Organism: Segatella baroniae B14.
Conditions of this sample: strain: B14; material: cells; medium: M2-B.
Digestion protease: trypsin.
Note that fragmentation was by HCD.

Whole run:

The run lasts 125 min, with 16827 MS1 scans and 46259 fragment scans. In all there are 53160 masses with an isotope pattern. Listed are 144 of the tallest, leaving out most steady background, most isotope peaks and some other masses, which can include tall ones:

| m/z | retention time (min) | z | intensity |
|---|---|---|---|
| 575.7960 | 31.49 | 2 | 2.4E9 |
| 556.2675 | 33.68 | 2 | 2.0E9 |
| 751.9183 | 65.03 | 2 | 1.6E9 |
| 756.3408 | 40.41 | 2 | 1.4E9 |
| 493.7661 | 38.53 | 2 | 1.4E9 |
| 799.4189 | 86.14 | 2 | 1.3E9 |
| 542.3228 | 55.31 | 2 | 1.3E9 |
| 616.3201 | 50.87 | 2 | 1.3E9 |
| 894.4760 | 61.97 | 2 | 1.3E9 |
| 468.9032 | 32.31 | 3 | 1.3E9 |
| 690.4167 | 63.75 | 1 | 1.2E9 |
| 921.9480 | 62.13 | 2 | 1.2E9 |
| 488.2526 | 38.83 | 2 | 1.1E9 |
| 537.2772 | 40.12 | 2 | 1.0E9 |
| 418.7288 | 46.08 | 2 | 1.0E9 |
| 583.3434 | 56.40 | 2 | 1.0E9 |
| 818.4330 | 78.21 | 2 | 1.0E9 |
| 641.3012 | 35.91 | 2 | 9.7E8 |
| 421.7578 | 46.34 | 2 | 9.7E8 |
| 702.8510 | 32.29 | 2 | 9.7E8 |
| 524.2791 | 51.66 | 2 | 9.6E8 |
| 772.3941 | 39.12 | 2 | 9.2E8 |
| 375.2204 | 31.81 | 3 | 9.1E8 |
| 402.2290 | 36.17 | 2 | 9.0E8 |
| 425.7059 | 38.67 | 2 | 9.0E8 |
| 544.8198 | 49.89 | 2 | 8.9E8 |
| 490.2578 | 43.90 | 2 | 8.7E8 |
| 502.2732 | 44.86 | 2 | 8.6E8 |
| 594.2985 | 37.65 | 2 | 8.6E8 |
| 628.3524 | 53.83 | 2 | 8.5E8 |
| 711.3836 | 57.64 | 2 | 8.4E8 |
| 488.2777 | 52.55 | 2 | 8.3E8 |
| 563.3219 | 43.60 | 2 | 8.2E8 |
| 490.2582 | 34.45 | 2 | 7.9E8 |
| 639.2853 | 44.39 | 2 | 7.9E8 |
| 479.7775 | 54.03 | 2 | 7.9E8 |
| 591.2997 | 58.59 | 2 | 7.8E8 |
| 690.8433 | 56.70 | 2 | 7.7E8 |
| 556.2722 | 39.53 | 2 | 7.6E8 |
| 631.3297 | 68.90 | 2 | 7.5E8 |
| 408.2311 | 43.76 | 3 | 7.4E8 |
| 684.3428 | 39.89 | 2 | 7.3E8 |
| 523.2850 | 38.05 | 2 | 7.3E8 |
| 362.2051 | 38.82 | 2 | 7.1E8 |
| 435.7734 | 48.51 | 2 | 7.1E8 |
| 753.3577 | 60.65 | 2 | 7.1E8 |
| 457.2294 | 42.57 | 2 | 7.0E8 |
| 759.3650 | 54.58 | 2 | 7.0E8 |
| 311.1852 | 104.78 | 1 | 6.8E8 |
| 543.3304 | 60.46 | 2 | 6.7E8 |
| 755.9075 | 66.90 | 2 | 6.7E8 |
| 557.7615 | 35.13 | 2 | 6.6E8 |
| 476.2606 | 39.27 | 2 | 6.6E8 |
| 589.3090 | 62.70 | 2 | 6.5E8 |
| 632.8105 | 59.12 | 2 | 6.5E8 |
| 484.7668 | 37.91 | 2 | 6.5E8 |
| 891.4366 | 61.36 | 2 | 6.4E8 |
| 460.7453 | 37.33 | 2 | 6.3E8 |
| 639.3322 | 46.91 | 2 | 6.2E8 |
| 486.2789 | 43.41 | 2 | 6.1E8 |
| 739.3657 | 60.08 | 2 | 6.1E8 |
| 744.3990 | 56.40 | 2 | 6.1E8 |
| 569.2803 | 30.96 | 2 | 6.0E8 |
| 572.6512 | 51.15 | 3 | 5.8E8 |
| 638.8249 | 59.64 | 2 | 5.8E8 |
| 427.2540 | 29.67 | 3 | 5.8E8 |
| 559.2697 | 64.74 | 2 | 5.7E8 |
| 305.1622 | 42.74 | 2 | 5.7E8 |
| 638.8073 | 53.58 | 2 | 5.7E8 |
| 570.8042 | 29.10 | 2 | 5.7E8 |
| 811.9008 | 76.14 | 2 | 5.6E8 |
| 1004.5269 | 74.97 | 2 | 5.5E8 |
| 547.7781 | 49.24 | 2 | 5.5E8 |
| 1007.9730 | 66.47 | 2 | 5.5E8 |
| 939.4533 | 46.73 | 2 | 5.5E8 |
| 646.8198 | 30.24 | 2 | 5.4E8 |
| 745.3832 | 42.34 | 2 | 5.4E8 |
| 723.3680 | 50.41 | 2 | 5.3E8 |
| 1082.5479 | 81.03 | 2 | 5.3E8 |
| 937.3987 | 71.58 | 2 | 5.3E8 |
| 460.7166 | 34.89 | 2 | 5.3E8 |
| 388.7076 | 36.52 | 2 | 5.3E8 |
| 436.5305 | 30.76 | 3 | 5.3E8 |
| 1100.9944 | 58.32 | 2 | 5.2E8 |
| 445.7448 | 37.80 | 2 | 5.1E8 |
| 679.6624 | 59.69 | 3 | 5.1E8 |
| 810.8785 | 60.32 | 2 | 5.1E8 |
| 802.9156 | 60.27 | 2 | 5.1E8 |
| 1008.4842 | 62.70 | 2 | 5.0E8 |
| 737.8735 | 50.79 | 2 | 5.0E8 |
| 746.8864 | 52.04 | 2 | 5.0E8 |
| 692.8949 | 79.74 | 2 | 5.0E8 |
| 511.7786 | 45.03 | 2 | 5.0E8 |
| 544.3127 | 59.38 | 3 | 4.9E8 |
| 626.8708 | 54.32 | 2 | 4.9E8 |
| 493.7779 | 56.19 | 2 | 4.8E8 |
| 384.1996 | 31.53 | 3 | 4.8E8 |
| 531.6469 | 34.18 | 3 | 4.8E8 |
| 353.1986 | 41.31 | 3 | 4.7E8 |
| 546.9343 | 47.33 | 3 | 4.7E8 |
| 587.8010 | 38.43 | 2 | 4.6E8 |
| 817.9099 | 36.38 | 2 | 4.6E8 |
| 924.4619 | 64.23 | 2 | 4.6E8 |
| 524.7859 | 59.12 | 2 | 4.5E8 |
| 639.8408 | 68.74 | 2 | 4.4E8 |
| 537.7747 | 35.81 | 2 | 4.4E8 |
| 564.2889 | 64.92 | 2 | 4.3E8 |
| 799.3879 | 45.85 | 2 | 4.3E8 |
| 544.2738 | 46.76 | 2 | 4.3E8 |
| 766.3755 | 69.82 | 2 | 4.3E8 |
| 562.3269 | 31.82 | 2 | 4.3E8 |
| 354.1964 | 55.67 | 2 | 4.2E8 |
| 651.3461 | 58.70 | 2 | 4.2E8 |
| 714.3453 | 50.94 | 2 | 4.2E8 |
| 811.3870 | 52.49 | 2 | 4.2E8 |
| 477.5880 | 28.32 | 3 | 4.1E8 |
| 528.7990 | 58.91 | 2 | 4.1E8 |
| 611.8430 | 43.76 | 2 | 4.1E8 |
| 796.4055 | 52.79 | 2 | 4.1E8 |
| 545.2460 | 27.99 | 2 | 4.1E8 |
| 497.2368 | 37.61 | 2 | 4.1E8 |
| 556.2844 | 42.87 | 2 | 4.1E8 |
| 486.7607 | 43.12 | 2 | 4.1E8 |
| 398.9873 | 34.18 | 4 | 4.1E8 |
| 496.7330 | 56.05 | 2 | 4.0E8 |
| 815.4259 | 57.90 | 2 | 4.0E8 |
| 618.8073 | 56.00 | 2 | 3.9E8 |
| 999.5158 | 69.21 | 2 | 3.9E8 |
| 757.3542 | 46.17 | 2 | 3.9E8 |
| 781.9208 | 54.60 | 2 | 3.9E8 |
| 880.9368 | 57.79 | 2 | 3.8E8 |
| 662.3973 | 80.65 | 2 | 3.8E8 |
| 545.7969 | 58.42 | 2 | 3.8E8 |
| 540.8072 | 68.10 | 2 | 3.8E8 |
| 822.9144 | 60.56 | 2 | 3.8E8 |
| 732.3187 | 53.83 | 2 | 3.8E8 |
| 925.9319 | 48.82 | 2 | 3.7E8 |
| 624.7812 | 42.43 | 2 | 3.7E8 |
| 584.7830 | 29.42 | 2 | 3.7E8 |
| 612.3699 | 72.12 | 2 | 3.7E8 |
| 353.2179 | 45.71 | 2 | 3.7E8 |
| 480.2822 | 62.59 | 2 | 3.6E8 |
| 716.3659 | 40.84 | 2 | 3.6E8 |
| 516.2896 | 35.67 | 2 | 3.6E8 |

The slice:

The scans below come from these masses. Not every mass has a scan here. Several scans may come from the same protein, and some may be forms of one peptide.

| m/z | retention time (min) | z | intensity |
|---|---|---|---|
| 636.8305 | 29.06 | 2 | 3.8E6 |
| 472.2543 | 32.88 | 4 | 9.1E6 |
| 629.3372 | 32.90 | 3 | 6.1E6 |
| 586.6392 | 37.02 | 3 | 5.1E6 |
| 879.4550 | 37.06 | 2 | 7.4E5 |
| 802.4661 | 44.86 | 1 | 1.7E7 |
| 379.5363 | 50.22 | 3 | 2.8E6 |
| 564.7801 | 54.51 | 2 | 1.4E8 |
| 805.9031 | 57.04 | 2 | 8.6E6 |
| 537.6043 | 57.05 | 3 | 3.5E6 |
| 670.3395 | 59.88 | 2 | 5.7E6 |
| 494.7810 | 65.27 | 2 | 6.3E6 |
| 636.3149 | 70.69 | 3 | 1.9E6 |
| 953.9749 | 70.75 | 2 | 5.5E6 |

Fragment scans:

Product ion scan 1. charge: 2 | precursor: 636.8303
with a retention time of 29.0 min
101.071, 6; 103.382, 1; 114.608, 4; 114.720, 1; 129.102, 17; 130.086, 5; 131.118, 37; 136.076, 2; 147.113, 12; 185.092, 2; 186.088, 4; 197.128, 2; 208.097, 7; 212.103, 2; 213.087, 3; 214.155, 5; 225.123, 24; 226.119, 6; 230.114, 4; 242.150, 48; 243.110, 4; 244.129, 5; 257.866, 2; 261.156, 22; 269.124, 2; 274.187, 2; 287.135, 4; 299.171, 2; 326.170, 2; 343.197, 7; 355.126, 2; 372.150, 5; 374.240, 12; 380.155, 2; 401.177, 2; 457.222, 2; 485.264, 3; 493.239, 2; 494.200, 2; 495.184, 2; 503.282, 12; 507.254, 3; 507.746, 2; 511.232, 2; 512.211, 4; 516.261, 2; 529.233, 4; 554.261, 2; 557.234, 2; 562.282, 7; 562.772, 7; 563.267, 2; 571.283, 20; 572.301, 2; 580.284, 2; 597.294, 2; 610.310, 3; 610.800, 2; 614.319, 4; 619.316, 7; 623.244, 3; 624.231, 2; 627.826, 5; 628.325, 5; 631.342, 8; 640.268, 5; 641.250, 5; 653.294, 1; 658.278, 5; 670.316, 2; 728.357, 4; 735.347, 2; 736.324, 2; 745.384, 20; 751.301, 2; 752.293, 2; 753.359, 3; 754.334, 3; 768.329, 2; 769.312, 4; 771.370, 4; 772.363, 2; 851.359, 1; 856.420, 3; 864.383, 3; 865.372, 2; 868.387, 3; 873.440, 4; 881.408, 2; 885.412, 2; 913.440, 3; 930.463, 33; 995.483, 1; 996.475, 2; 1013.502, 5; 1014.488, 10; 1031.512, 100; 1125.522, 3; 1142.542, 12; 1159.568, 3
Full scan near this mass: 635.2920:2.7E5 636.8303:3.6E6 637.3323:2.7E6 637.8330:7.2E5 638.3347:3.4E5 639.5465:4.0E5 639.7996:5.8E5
Marked peaks:
147.113  y1 +K
261.156  y2 +N
374.240  y3 +L
503.282  y4 +E
631.342  y5 +Q
745.384  y6 +N
873.440  y7 +Q
930.463  y8 +G
1031.512  y9 +T
516.261  y9^2+
1159.568  y10 +Q
580.284  y10^2+
242.150  b2 +IQ
343.197  b3 +T
129.102  y1-H2O
130.086  y1-NH3
244.129  y2-NH3
614.319  y5-NH3
728.357  y6-NH3
856.420  y7-NH3
913.440  y8-NH3
457.222  y8-NH3^2+
1013.502  y9-H2O
1014.488  y9-NH3
507.254  y9-H2O^2+
507.746  y9-NH3^2+
1142.542  y10-NH3
571.283  y10-H2O^2+
225.123  b2-NH3
326.170  b3-NH3
753.359  b7-NH3
881.408  b8-H2O
995.483  b9-NH3
214.155  a2
627.826  parent-H2O^2+
186.088  internal GQ
212.103  internal QT-H2O
230.114  internal QT
243.110  internal QN
269.124  internal QTG-H2O
287.135  internal QTG
372.150  internal NQE
401.177  internal TGQN
101.071  immonium Q
628.325  parent-H2O^2+ 13C
Candidate: IQTGQNQELNK
Confidence: 99%
Runners-up: none
Protein: TonB-dependent receptor domain protein (PBR_1931, D8DWA3, Segatella baroniae)

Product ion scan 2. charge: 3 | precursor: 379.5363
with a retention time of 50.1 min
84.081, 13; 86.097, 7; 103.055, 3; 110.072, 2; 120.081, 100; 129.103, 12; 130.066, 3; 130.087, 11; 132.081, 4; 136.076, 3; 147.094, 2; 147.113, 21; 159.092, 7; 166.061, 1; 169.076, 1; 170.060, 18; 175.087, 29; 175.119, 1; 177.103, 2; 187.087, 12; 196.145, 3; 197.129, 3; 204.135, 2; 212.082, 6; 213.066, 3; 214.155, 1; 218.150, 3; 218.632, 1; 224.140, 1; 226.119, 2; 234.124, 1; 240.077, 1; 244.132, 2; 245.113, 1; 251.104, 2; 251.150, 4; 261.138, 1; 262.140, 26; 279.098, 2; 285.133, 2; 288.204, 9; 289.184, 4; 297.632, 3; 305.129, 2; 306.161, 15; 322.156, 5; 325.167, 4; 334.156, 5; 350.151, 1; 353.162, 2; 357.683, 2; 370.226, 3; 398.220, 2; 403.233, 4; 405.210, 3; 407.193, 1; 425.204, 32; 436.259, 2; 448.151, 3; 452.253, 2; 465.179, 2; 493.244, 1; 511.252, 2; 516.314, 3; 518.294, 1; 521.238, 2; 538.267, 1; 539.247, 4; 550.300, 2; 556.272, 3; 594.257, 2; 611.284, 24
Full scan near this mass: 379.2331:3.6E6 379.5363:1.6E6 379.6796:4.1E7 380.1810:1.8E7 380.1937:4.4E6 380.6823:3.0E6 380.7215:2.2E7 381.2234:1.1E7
Marked peaks:
147.113  y1 +K
218.150  y2 +A
289.184  y3 +A
436.259  y4 +F
218.632  y4^2+
550.300  y6 +GG
251.150  b2 +IH
398.220  b3 +F
129.103  y1-H2O
130.087  y1-NH3
234.124  b4-H2O^2+
370.226  a3
84.081  immonium K-NH3
86.097  immonium L/I
110.072  immonium H
120.081  immonium F
Candidate: IHFSTGGFAAK selected as M+1
Confidence: 90%
Runners-up: none
Protein: TonB-dependent receptor domain protein (PBR_1931, D8DWA3, Segatella baroniae)

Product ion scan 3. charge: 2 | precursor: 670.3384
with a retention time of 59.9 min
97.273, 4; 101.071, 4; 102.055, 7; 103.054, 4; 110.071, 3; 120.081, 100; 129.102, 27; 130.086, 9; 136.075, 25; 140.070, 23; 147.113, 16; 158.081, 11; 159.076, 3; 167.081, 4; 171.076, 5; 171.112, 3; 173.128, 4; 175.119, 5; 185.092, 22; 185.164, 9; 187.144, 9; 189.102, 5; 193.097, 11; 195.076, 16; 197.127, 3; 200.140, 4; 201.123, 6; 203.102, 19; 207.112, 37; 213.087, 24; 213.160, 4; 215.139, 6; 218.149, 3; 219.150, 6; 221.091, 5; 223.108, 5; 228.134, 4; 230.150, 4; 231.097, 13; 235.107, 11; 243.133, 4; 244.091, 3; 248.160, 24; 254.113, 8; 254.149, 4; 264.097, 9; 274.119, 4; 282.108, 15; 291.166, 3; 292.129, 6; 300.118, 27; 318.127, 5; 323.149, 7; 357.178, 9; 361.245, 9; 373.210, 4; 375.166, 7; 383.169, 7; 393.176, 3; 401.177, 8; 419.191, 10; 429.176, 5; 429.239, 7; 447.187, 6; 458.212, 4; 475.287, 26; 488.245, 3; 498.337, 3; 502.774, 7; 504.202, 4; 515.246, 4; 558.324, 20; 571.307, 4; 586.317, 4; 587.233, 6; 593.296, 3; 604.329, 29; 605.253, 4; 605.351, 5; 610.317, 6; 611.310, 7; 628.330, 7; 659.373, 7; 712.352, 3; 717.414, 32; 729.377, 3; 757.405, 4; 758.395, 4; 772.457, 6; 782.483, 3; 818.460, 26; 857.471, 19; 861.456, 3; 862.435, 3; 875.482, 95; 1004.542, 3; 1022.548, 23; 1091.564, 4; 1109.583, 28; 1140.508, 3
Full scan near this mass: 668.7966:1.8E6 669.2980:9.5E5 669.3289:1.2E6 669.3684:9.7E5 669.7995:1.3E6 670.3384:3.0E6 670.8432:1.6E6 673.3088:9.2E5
Marked peaks:
147.113  y1 +K
248.160  y2 +T
361.245  y3 +I
475.287  y4 +N
604.329  y5 +E
717.414  y6 +L
818.460  y7 +T
875.482  y8 +G
1022.548  y9 +F
1109.583  y10 +S
231.097  b2 +ET
318.127  b3 +S
129.102  y1-H2O
130.086  y1-NH3
230.150  y2-H2O
586.317  y5-H2O
857.471  y8-H2O
429.239  y8-H2O^2+
1004.542  y9-H2O
502.774  y9-H2O^2+
1091.564  y10-H2O
213.087  b2-H2O
300.118  b3-H2O
447.187  b4-H2O
605.253  b6-H2O
102.055  a1
203.102  a2
159.076  internal GT
187.144  internal TL-CO
197.127  internal TL-H2O
200.140  internal NI-CO
207.112  internal SF-CO
215.139  internal TL
228.134  internal NI
235.107  internal SF
243.133  internal LE
244.091  internal EN
274.119  internal SFG-H2O
292.129  internal SFG
357.178  internal LEN
393.176  internal TSFG
120.081  immonium F
Candidate: ETSFGTLENITK
Confidence: 99%
Runners-up: none
Protein: TonB-dependent receptor domain protein (PBR_1931, D8DWA3, Segatella baroniae)

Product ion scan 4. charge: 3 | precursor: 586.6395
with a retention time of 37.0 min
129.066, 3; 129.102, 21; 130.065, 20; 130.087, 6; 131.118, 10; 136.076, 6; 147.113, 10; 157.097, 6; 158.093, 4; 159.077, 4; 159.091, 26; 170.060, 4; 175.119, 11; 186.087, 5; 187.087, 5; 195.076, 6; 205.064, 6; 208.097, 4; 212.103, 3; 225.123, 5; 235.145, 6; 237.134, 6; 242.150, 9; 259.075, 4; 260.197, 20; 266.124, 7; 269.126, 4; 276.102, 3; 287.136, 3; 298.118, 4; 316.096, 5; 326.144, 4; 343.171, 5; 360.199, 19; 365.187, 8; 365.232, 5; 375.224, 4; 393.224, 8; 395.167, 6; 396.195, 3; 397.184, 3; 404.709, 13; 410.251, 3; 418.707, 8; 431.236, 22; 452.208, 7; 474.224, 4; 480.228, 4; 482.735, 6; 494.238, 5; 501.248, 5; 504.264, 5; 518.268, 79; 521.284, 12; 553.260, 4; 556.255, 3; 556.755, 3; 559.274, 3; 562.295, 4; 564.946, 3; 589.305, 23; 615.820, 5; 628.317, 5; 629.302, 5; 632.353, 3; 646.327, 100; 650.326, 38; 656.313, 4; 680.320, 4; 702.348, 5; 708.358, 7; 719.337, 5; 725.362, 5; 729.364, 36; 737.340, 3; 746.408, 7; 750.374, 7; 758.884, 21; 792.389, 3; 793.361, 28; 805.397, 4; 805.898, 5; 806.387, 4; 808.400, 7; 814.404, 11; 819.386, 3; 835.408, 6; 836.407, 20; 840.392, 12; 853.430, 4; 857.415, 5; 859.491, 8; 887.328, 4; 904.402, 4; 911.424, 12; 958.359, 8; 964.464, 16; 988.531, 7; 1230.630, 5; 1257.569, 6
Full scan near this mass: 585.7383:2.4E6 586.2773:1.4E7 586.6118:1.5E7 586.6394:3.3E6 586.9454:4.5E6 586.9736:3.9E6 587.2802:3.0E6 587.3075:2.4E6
Compared with scan 1, this peptide measures about 485.25 Da heavier. The peaks in common include that scan's b2 and y1. Shifted by that mass, divided by the ion's charge: that scan's y2 to 746.408 (y6 here), y3 to 859.491 (y7 here), y4 to 988.531 (y8 here), y6 to 1230.630 (y10 here), y9^2+ to 758.884 (y13^2+ here).
Marked peaks:
147.113  y1 +K
260.197  y2 +L
375.224  y3 +D
504.264  y4 +E
746.408  y6 +NK
859.491  y7 +L
988.531  y8 +E
1230.630  y10 +NQ
615.820  y10^2+
708.358  y12^2+ +GQ
758.884  y13^2+ +T
242.150  b2 +IQ
129.102  y1-H2O
130.087  y1-NH3
750.374  y13-NH3^2+
814.404  y14-NH3^2+
225.123  b2-NH3
Candidate: IQTGQNQELNKEDLK
Confidence: 99%
Runners-up: none
Protein: TonB-dependent receptor domain protein (PBR_1931, D8DWA3, Segatella baroniae)
Likely interfering peptide: GVVHQEWQM(+15.99)GASAGQR [z=3] - b2 157.097, y1 175.119, y3 360.199, b4 393.224, y4 431.236, y5 518.268, b5 521.284, y6 589.305, y7 646.327, b6 650.326, y8 793.361, b7 836.407, b8 964.464

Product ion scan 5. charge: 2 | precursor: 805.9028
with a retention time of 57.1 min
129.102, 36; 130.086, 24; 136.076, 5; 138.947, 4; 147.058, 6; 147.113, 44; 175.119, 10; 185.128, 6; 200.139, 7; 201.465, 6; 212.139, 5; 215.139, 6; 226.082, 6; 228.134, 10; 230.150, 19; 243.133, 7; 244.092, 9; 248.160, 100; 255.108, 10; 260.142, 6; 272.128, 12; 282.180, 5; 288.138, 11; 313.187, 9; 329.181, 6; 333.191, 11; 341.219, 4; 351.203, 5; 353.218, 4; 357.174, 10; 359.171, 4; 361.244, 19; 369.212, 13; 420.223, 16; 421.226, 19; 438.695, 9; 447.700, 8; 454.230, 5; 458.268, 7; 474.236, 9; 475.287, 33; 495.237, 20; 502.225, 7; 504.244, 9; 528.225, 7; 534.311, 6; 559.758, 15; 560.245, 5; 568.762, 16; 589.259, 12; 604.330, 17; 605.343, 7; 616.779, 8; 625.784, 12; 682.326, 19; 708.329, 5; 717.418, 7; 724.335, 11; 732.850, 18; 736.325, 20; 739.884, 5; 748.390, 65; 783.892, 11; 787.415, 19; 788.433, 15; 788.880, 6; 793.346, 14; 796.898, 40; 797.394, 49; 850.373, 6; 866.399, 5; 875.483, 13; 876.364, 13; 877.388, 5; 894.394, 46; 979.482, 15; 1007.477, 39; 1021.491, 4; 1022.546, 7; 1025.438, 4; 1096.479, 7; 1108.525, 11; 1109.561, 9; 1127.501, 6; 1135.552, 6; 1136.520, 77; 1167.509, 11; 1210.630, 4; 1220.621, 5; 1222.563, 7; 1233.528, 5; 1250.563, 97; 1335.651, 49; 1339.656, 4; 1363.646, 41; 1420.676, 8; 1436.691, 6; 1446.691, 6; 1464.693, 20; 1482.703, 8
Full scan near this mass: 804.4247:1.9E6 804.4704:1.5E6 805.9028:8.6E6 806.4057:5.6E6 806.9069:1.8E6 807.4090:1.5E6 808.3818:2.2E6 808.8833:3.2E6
Relative to scan 3, the neutral mass is about 271.13 Da heavier. Recurring here: that scan's y1, y2, y3, y4, y5, y6, y8 and y9. Shifted by that mass: scan 3's b2 to 502.225 (b4 here), b3 to 589.259 (b5 here).
Marked peaks:
147.113  y1 +K
248.160  y2 +T
361.244  y3 +I
475.287  y4 +N
604.330  y5 +E
717.418  y6 +L
875.483  y8 +GT
1022.546  y9 +F
1210.630  y11 +TS
748.390  y13^2+ +RE
502.225  b4
589.259  b5 +S
736.325  b6 +F
793.346  b7 +G
894.394  b8 +T
447.700  b8^2+
1007.477  b9 +L
504.244  b9^2+
1136.520  b10 +E
568.762  b10^2+
1250.563  b11 +N
625.784  b11^2+
1363.646  b12 +I
682.326  b12^2+
1464.693  b13 +T
732.850  b13^2+
129.102  y1-H2O
130.086  y1-NH3
230.150  y2-H2O
255.108  b2-NH3
438.695  b8-H2O^2+
495.237  b9-H2O^2+
559.758  b10-H2O^2+
560.245  b10-NH3^2+
1233.528  b11-NH3
616.779  b11-H2O^2+
1446.691  b13-H2O
724.335  b13-NH3^2+
708.329  a6
866.399  a8
979.482  a9
1108.525  a10
1222.563  a11
1335.651  a12
1436.691  a13
796.898  parent-H2O^2+
797.394  parent-NH3^2+
200.139  internal NI-CO
215.139  internal TL
226.082  internal EN-H2O
228.134  internal NI
243.133  internal LE
244.092  internal EN
329.181  internal NIT
357.174  internal LEN
Candidate: DRETSFGTLENITK
Confidence: 99%
Runners-up: none
Protein: TonB-dependent receptor domain protein (PBR_1931, D8DWA3, Segatella baroniae)

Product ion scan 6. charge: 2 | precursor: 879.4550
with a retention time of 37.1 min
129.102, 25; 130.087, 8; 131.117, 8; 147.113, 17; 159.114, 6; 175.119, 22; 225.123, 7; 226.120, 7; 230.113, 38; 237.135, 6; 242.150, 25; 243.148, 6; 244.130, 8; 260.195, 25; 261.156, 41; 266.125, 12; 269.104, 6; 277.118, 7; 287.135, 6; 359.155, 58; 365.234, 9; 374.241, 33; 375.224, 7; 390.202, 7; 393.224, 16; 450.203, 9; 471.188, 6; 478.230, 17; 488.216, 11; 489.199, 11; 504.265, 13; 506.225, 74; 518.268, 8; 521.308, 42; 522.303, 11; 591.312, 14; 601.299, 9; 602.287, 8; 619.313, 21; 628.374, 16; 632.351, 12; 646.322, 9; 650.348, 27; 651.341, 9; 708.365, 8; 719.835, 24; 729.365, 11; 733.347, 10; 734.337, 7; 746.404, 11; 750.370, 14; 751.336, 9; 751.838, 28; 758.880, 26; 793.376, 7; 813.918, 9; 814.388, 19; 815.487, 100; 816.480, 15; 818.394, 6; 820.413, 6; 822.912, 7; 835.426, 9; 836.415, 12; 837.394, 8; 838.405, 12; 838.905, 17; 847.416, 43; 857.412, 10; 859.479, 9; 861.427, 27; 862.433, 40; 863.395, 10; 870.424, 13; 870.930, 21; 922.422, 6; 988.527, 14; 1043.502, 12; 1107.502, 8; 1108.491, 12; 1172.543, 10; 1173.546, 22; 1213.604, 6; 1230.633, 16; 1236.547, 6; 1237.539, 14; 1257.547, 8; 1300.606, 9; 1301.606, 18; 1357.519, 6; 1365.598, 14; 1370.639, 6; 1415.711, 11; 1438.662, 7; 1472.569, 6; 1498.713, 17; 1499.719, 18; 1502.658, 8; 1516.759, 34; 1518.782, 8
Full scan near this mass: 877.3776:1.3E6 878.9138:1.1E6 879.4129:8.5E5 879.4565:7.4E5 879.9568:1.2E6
The same neutral mass as scan 4, at another charge and at about the same time. Shared peaks include scan 4's y3, y4, y6, y7, y8, y10, y12^2+ and y13^2+.
Marked peaks:
147.113  y1 +K
260.195  y2 +L
375.224  y3 +D
504.265  y4 +E
746.404  y6 +NK
859.479  y7 +L
988.527  y8 +E
1230.633  y10 +NQ
1415.711  y12 +GQ
708.365  y12^2+
1516.759  y13 +T
758.880  y13^2+
822.912  y14^2+ +Q
242.150  b2 +IQ
1498.713  b13
129.102  y1-H2O
130.087  y1-NH3
1213.604  y10-NH3
1499.719  y13-NH3
750.370  y13-NH3^2+
225.123  b2-NH3
619.313  b11-NH3^2+
287.135  internal QTG
Candidate: IQTGQNQELNKEDLK
Confidence: 99%
Runners-up: none
Protein: TonB-dependent receptor domain protein (PBR_1931, D8DWA3, Segatella baroniae)
Likely interfering peptide: GVVHQEWQM(+15.99)GASAGQR [z=2] - y1 175.119, b4 393.224, y5 518.268, y7 646.322, y10 1107.502, y11 1236.547

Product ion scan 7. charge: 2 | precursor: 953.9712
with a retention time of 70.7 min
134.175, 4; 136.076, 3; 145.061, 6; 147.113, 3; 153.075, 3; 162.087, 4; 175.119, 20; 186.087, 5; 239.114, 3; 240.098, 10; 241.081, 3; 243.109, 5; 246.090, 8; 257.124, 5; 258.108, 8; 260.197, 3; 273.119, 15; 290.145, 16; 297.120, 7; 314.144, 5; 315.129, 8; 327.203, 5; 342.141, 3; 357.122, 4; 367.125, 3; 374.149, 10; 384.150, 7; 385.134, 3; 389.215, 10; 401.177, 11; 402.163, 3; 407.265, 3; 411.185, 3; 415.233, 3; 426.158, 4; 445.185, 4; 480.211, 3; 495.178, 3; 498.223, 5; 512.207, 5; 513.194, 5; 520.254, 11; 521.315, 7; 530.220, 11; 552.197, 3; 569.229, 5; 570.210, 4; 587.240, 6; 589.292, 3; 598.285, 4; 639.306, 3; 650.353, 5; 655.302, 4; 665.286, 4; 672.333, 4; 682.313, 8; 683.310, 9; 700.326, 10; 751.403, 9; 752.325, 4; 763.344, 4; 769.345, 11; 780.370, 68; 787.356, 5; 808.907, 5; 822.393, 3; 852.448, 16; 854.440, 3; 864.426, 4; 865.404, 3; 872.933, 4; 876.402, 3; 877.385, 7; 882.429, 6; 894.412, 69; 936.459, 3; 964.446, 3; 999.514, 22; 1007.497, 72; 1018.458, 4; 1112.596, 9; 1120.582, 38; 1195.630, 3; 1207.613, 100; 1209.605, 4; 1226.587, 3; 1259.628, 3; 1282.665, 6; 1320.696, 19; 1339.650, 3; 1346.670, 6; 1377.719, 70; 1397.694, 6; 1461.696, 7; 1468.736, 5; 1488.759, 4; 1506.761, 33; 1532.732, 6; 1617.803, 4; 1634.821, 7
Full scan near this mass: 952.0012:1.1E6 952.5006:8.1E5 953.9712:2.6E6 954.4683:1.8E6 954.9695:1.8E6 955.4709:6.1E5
Marked peaks:
175.119  y1 +R
290.145  y2 +D
389.215  y3 +V
520.254  y4 +M
780.370  y6 +PY
894.412  y7 +N
1007.497  y8 +I
1120.582  y9 +I
1207.613  y10 +S
1320.696  y11 +L
1377.719  y12 +G
1506.761  y13 +E
1634.821  y14 +Q
145.061  b2 +SG
273.119  b3 +Q
401.177  b4 +Q
530.220  b5 +E
587.240  b6 +G
700.326  b7 +L
787.356  b8 +S
1617.803  b15
763.344  y6-NH3
876.402  y7-H2O
877.385  y7-NH3
1488.759  y13-H2O
808.907  y14-H2O^2+
872.933  y15-H2O^2+
384.150  b4-NH3
512.207  b5-H2O
513.194  b5-NH3
569.229  b6-H2O
570.210  b6-NH3
682.313  b7-H2O
769.345  b8-H2O
882.429  b9-H2O
672.333  a7
186.087  internal GQ
240.098  internal QE-H2O
257.124  internal QQ
258.108  internal QE
297.120  internal QEG-H2O
314.144  internal GQQ
315.129  internal QEG
136.076  immonium Y
Candidate: SGQQEGLSIINPYMVDR
Confidence: 99%
Runners-up: none
Protein: TonB-dependent receptor domain protein (PBR_1931, D8DWA3, Segatella baroniae)
Likely interfering peptide: MNQADSM(+15.99)IFTTENFLK [z=2] - y1 147.113, b2 246.090, y2 260.197, b3 374.149, y3 407.265, b4 445.185, y5 650.353, y6 751.403, y7 852.448, y8 999.514, y9 1112.596, y10 1259.628, y11 1346.670, y12 1461.696, y13 1532.732

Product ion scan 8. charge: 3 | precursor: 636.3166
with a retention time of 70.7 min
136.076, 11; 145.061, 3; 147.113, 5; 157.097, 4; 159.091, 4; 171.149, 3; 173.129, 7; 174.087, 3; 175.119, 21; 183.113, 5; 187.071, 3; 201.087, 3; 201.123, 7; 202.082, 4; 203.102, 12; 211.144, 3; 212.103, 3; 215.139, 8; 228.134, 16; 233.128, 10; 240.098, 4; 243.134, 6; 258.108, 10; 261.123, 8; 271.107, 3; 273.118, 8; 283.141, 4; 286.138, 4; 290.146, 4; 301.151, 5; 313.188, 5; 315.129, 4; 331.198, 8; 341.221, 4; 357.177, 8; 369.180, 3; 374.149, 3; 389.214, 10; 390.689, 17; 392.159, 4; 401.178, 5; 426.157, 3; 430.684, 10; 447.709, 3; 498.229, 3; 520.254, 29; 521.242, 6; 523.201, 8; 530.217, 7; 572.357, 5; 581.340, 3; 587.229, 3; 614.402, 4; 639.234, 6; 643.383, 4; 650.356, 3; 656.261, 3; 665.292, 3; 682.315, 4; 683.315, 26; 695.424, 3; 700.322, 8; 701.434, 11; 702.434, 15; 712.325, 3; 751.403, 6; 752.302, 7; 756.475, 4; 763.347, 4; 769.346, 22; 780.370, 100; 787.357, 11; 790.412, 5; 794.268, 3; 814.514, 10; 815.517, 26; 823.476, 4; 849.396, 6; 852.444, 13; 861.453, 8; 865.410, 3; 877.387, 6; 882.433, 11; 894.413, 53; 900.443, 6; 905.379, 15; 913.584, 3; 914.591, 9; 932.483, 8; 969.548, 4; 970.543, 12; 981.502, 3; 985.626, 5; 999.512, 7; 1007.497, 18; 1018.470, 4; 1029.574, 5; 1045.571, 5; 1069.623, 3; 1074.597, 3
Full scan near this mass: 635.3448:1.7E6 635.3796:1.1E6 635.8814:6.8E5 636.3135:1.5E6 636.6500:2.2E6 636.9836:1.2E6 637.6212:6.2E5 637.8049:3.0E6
The same neutral mass as scan 7, in a different charge state and at about the same time. Recurring here: that scan's b8, y1, y2, y3, y4, y6, y7 and y8.
Marked peaks:
175.119  y1 +R
290.146  y2 +D
389.214  y3 +V
520.254  y4 +M
683.315  y5 +Y
780.370  y6 +P
390.689  y6^2+
894.413  y7 +N
447.709  y7^2+
1007.497  y8 +I
145.061  b2 +SG
273.118  b3 +Q
401.178  b4 +Q
530.217  b5 +E
700.322  b7 +GL
787.357  b8 +S
900.443  b9 +I
763.347  y6-NH3
877.387  y7-NH3
682.315  b7-H2O
769.346  b8-H2O
882.433  b9-H2O
173.129  internal LS-CO
183.113  internal LS-H2O
187.071  internal EG
201.123  internal LS
212.103  internal NP
228.134  internal IN
233.128  internal PY-CO
240.098  internal QE-H2O
258.108  internal QE
261.123  internal PY
315.129  internal QEG
136.076  immonium Y
Candidate: SGQQEGLSIINPYMVDR
Confidence: 99%
Runners-up: none
Protein: TonB-dependent receptor domain protein (PBR_1931, D8DWA3, Segatella baroniae)
Likely interfering peptide: VGEAVISALAIAR [z=2] - b2 157.097, b3 286.138, b4 357.177, y6 614.402, y7 701.434, y8 814.514, y9 913.584

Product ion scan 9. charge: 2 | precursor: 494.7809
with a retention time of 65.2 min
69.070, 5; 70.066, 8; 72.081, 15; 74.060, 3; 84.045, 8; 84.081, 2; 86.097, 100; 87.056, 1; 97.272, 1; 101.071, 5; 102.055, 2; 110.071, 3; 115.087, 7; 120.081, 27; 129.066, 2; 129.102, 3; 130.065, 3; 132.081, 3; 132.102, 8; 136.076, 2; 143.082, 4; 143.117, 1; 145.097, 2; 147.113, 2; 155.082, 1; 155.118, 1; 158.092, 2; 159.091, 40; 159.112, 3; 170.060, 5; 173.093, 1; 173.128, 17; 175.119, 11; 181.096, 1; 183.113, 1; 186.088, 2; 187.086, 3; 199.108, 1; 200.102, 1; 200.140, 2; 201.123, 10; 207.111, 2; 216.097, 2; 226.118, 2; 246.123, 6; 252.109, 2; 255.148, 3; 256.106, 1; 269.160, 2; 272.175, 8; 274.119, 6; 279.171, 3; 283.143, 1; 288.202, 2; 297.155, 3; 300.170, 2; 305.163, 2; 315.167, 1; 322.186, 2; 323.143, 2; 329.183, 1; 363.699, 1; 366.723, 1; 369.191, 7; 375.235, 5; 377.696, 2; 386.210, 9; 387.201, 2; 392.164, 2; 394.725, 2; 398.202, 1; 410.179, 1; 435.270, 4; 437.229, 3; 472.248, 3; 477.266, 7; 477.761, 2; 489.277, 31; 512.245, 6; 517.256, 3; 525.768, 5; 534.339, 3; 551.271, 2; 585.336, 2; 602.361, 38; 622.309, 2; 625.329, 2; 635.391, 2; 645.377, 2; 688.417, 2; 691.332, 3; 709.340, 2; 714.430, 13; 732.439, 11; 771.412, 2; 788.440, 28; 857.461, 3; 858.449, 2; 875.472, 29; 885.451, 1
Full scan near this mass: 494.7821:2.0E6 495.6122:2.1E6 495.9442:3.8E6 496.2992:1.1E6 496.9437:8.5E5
Marked peaks:
175.119  y1 +R
288.202  y2 +I
375.235  y3 +S
489.277  y4 +N
602.361  y5 +L
788.440  y6 +W
394.725  y6^2+
875.472  y7 +S
201.123  b2 +IS
387.201  b3 +W
158.092  y1-NH3
472.248  y4-NH3
585.336  y5-NH3
771.412  y6-NH3
386.210  y6-NH3^2+
857.461  y7-H2O
858.449  y7-NH3
183.113  b2-H2O
369.191  b3-H2O
173.128  a2
246.123  internal SW-CO
256.106  internal SW-H2O
272.175  internal WL-CO
274.119  internal SW
297.155  internal LNS-H2O
300.170  internal WL
315.167  internal LNS
86.097  immonium L/I
87.056  immonium N
159.091  immonium W
Candidate: ISWLNSIR
Confidence: 99%
Runners-up: none
Protein: TonB-dependent receptor domain protein (PBR_1931, D8DWA3, Segatella baroniae)

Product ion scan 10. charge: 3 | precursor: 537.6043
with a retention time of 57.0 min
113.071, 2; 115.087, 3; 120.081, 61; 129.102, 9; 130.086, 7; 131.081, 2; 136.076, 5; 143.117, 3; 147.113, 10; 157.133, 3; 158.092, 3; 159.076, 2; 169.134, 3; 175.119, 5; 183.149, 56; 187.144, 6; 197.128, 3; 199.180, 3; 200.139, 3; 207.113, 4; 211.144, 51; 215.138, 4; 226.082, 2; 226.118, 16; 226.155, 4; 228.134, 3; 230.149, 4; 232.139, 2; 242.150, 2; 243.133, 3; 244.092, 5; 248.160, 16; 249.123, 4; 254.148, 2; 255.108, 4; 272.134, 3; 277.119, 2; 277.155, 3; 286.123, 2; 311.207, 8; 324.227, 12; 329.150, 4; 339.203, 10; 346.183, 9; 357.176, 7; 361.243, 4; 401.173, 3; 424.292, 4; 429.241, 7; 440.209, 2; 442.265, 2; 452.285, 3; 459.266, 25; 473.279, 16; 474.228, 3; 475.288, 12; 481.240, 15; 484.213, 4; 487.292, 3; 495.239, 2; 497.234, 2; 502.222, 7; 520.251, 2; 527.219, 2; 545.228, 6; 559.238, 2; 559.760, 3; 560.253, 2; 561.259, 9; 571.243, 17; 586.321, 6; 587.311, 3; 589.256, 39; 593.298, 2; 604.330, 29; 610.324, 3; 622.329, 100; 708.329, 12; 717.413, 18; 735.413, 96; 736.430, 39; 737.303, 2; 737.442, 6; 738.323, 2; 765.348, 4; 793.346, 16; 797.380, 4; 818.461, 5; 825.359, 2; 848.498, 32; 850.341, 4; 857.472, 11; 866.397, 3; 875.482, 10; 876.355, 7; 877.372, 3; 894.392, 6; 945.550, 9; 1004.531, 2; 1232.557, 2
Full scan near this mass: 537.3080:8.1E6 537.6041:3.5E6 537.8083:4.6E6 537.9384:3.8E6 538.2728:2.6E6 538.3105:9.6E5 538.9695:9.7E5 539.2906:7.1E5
Same neutral mass as scan 5, at another charge and at about the same time. Recurring here: that scan's b8, y1, y2, y3, y4, y5, y6 and y8.
Marked peaks:
147.113  y1 +K
248.160  y2 +T
361.243  y3 +I
475.288  y4 +N
604.330  y5 +E
717.413  y6 +L
818.461  y7 +T
875.482  y8 +G
272.134  b2 +DR
401.173  b3 +E
502.222  b4 +T
589.256  b5 +S
793.346  b7 +FG
894.392  b8 +T
129.102  y1-H2O
130.086  y1-NH3
230.149  y2-H2O
586.321  y5-H2O
857.472  y8-H2O
429.241  y8-H2O^2+
1004.531  y9-H2O
255.108  b2-NH3
484.213  b4-H2O
571.243  b5-H2O
286.123  b5-H2O^2+
877.372  b8-NH3
495.239  b9-H2O^2+
559.760  b10-H2O^2+
560.253  b10-NH3^2+
1232.557  b11-H2O
474.228  a4
561.259  a5
765.348  a7
866.397  a8
357.176  internal LEN
120.081  immonium F
Candidate: DRETSFGTLENITK
Confidence: 99%
Runners-up: none
Protein: TonB-dependent receptor domain protein (PBR_1931, D8DWA3, Segatella baroniae)
Likely interfering peptide: GAPLIYINGR [z=2] - y1 175.119, b3 226.118, y2 232.139, b4 339.203, y3 346.183, b5 452.285, y4 459.266, y5 622.329, y6 735.413, y7 848.498, y8 945.550

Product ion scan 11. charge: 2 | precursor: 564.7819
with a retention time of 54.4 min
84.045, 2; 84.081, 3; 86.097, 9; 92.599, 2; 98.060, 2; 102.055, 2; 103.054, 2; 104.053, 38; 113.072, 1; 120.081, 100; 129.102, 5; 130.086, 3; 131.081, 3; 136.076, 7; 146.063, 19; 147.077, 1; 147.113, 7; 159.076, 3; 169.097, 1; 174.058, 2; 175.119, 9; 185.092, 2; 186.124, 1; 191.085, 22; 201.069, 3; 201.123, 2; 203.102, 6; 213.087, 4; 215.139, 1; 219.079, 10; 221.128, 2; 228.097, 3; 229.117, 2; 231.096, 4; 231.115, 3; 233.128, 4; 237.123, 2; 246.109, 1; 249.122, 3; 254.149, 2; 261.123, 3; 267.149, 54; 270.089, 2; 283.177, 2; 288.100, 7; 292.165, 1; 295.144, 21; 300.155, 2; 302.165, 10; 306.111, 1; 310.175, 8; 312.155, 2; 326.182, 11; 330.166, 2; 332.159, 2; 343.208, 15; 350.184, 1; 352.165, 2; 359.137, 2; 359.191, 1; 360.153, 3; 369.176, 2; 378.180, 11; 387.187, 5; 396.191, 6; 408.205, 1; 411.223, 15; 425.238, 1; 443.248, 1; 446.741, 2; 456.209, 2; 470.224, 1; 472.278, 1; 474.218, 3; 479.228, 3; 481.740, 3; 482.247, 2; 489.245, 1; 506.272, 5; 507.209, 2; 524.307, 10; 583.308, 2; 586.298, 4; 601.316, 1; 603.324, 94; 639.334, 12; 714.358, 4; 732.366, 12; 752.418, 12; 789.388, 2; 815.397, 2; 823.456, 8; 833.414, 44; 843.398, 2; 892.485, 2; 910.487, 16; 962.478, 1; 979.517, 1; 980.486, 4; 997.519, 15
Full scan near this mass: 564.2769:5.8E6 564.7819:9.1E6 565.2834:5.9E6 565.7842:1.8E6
Marked peaks:
147.113  y1 +K
310.175  y2 +Y
411.223  y3 +T
524.307  y4 +I
639.334  y5 +D
752.418  y6 +L
823.456  y7 +A
910.487  y8 +S
997.519  y9 +S
219.079  b2 +MS
306.111  b3 +S
129.102  y1-H2O
130.086  y1-NH3
292.165  y2-H2O
446.741  y8-H2O^2+
979.517  y9-H2O
980.486  y9-NH3
201.069  b2-H2O
288.100  b3-H2O
359.137  b4-H2O
191.085  a2
228.097  internal SSA-H2O
246.109  internal SSA
300.155  internal ALD
312.155  internal DIT-H2O
330.166  internal DIT
359.191  internal SSAL
387.187  internal SALD
443.248  internal LDIT
84.081  immonium K-NH3
86.097  immonium L/I
104.053  immonium M
136.076  immonium Y
Candidate: MSSALDITYK
Confidence: 99%
Runners-up: none
Protein: TonB-dependent receptor domain protein (PBR_1931, D8DWA3, Segatella baroniae)
Likely interfering peptide: FFTEPYPAR [z=2] - y1 175.119, b2 295.144, y3 343.208, b3 396.191, y4 506.272, y5 603.324, y6 732.366, y7 833.414

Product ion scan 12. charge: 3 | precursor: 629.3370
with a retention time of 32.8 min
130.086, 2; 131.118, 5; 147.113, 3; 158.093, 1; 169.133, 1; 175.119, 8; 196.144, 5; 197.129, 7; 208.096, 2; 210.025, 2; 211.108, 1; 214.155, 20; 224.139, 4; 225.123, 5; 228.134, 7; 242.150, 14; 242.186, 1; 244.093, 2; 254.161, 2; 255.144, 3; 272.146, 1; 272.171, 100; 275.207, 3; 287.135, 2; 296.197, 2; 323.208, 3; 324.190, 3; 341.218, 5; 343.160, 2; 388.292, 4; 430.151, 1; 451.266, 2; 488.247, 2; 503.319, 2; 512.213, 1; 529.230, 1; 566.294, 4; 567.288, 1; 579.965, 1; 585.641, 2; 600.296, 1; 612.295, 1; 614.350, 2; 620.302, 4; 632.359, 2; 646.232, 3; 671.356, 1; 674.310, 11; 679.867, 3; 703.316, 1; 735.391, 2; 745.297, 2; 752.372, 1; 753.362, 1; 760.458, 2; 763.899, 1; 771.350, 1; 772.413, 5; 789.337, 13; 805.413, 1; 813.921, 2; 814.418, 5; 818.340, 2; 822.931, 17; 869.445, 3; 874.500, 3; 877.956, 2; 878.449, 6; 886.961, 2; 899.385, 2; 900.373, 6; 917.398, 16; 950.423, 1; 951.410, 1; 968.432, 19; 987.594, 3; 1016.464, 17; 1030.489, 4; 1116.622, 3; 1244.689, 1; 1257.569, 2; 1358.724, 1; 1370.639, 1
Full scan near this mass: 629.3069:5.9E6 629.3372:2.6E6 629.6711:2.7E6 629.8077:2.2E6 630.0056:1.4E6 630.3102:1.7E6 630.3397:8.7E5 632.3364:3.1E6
Relative to scan 4, the neutral mass is about 128.09 Da heavier. Shared peaks include that scan's b2 and y1. Moved by the same mass: that scan's y2 to 388.292 (y3 here), y3 to 503.319 (y4 here), y4 to 632.359 (y5 here), y6 to 874.500 (y7 here), y8 to 1116.622 (y9 here).
Marked peaks:
147.113  y1 +K
275.207  y2 +K
388.292  y3 +L
503.319  y4 +D
632.359  y5 +E
760.458  y6 +K
874.500  y7 +N
1116.622  y9 +EL
1244.689  y10 +Q
1358.724  y11 +N
679.867  y11^2+
772.413  y13^2+ +GQ
822.931  y14^2+ +T
886.961  y15^2+ +Q
242.150  b2 +IQ
130.086  y1-NH3
614.350  y5-H2O
671.356  y11-NH3^2+
735.391  y12-NH3^2+
763.899  y13-NH3^2+
813.921  y14-H2O^2+
814.418  y14-NH3^2+
877.956  y15-H2O^2+
878.449  y15-NH3^2+
224.139  b2-H2O
225.123  b2-NH3
752.372  b7-H2O
214.155  a2
287.135  internal QTG
Candidate: IQTGQNQELNKEDLKK
Confidence: 99%
Runners-up: none
Protein: TonB-dependent receptor domain protein (PBR_1931, D8DWA3, Segatella baroniae)
Likely interfering peptide: QIVQDGETDPR [z=2] - y1 175.119, y2 272.171, b3 341.218, y4 488.247, y6 674.310, y7 789.337, y8 917.398, y9 1016.464

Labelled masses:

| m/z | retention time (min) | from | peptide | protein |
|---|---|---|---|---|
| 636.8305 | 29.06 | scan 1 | IQTGQNQELNK | TonB-dependent receptor domain protein (D8DWA3) |
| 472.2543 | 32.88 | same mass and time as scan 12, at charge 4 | IQTGQNQELNKEDLKK | TonB-dependent receptor domain protein (D8DWA3) |
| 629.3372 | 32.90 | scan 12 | IQTGQNQELNKEDLKK | TonB-dependent receptor domain protein (D8DWA3) |
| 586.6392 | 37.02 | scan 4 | IQTGQNQELNKEDLK | TonB-dependent receptor domain protein (D8DWA3) |
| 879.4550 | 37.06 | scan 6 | IQTGQNQELNKEDLK | TonB-dependent receptor domain protein (D8DWA3) |
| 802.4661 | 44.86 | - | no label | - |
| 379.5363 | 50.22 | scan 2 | IHFSTGGFAAK selected as M+1 | TonB-dependent receptor domain protein (D8DWA3) |
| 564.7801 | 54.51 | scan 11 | MSSALDITYK | TonB-dependent receptor domain protein (D8DWA3) |
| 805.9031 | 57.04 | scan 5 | DRETSFGTLENITK | TonB-dependent receptor domain protein (D8DWA3) |
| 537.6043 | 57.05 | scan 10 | DRETSFGTLENITK | TonB-dependent receptor domain protein (D8DWA3) |
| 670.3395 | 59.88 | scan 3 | ETSFGTLENITK | TonB-dependent receptor domain protein (D8DWA3) |
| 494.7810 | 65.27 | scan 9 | ISWLNSIR | TonB-dependent receptor domain protein (D8DWA3) |
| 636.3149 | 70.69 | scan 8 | SGQQEGLSIINPYMVDR | TonB-dependent receptor domain protein (D8DWA3) |
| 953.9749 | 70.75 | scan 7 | SGQQEGLSIINPYMVDR | TonB-dependent receptor domain protein (D8DWA3) |

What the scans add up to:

- Scans 1, 2, 3, 4, 5, 6, 7, 8, 9, 10, 11 and 12: 9 peptides of TonB-dependent receptor domain protein (PBR_1931, D8DWA3, Segatella baroniae). These scans cover residues 114-129, 185-212, 217-226, 260-267 and 322-335 of its 797 residues.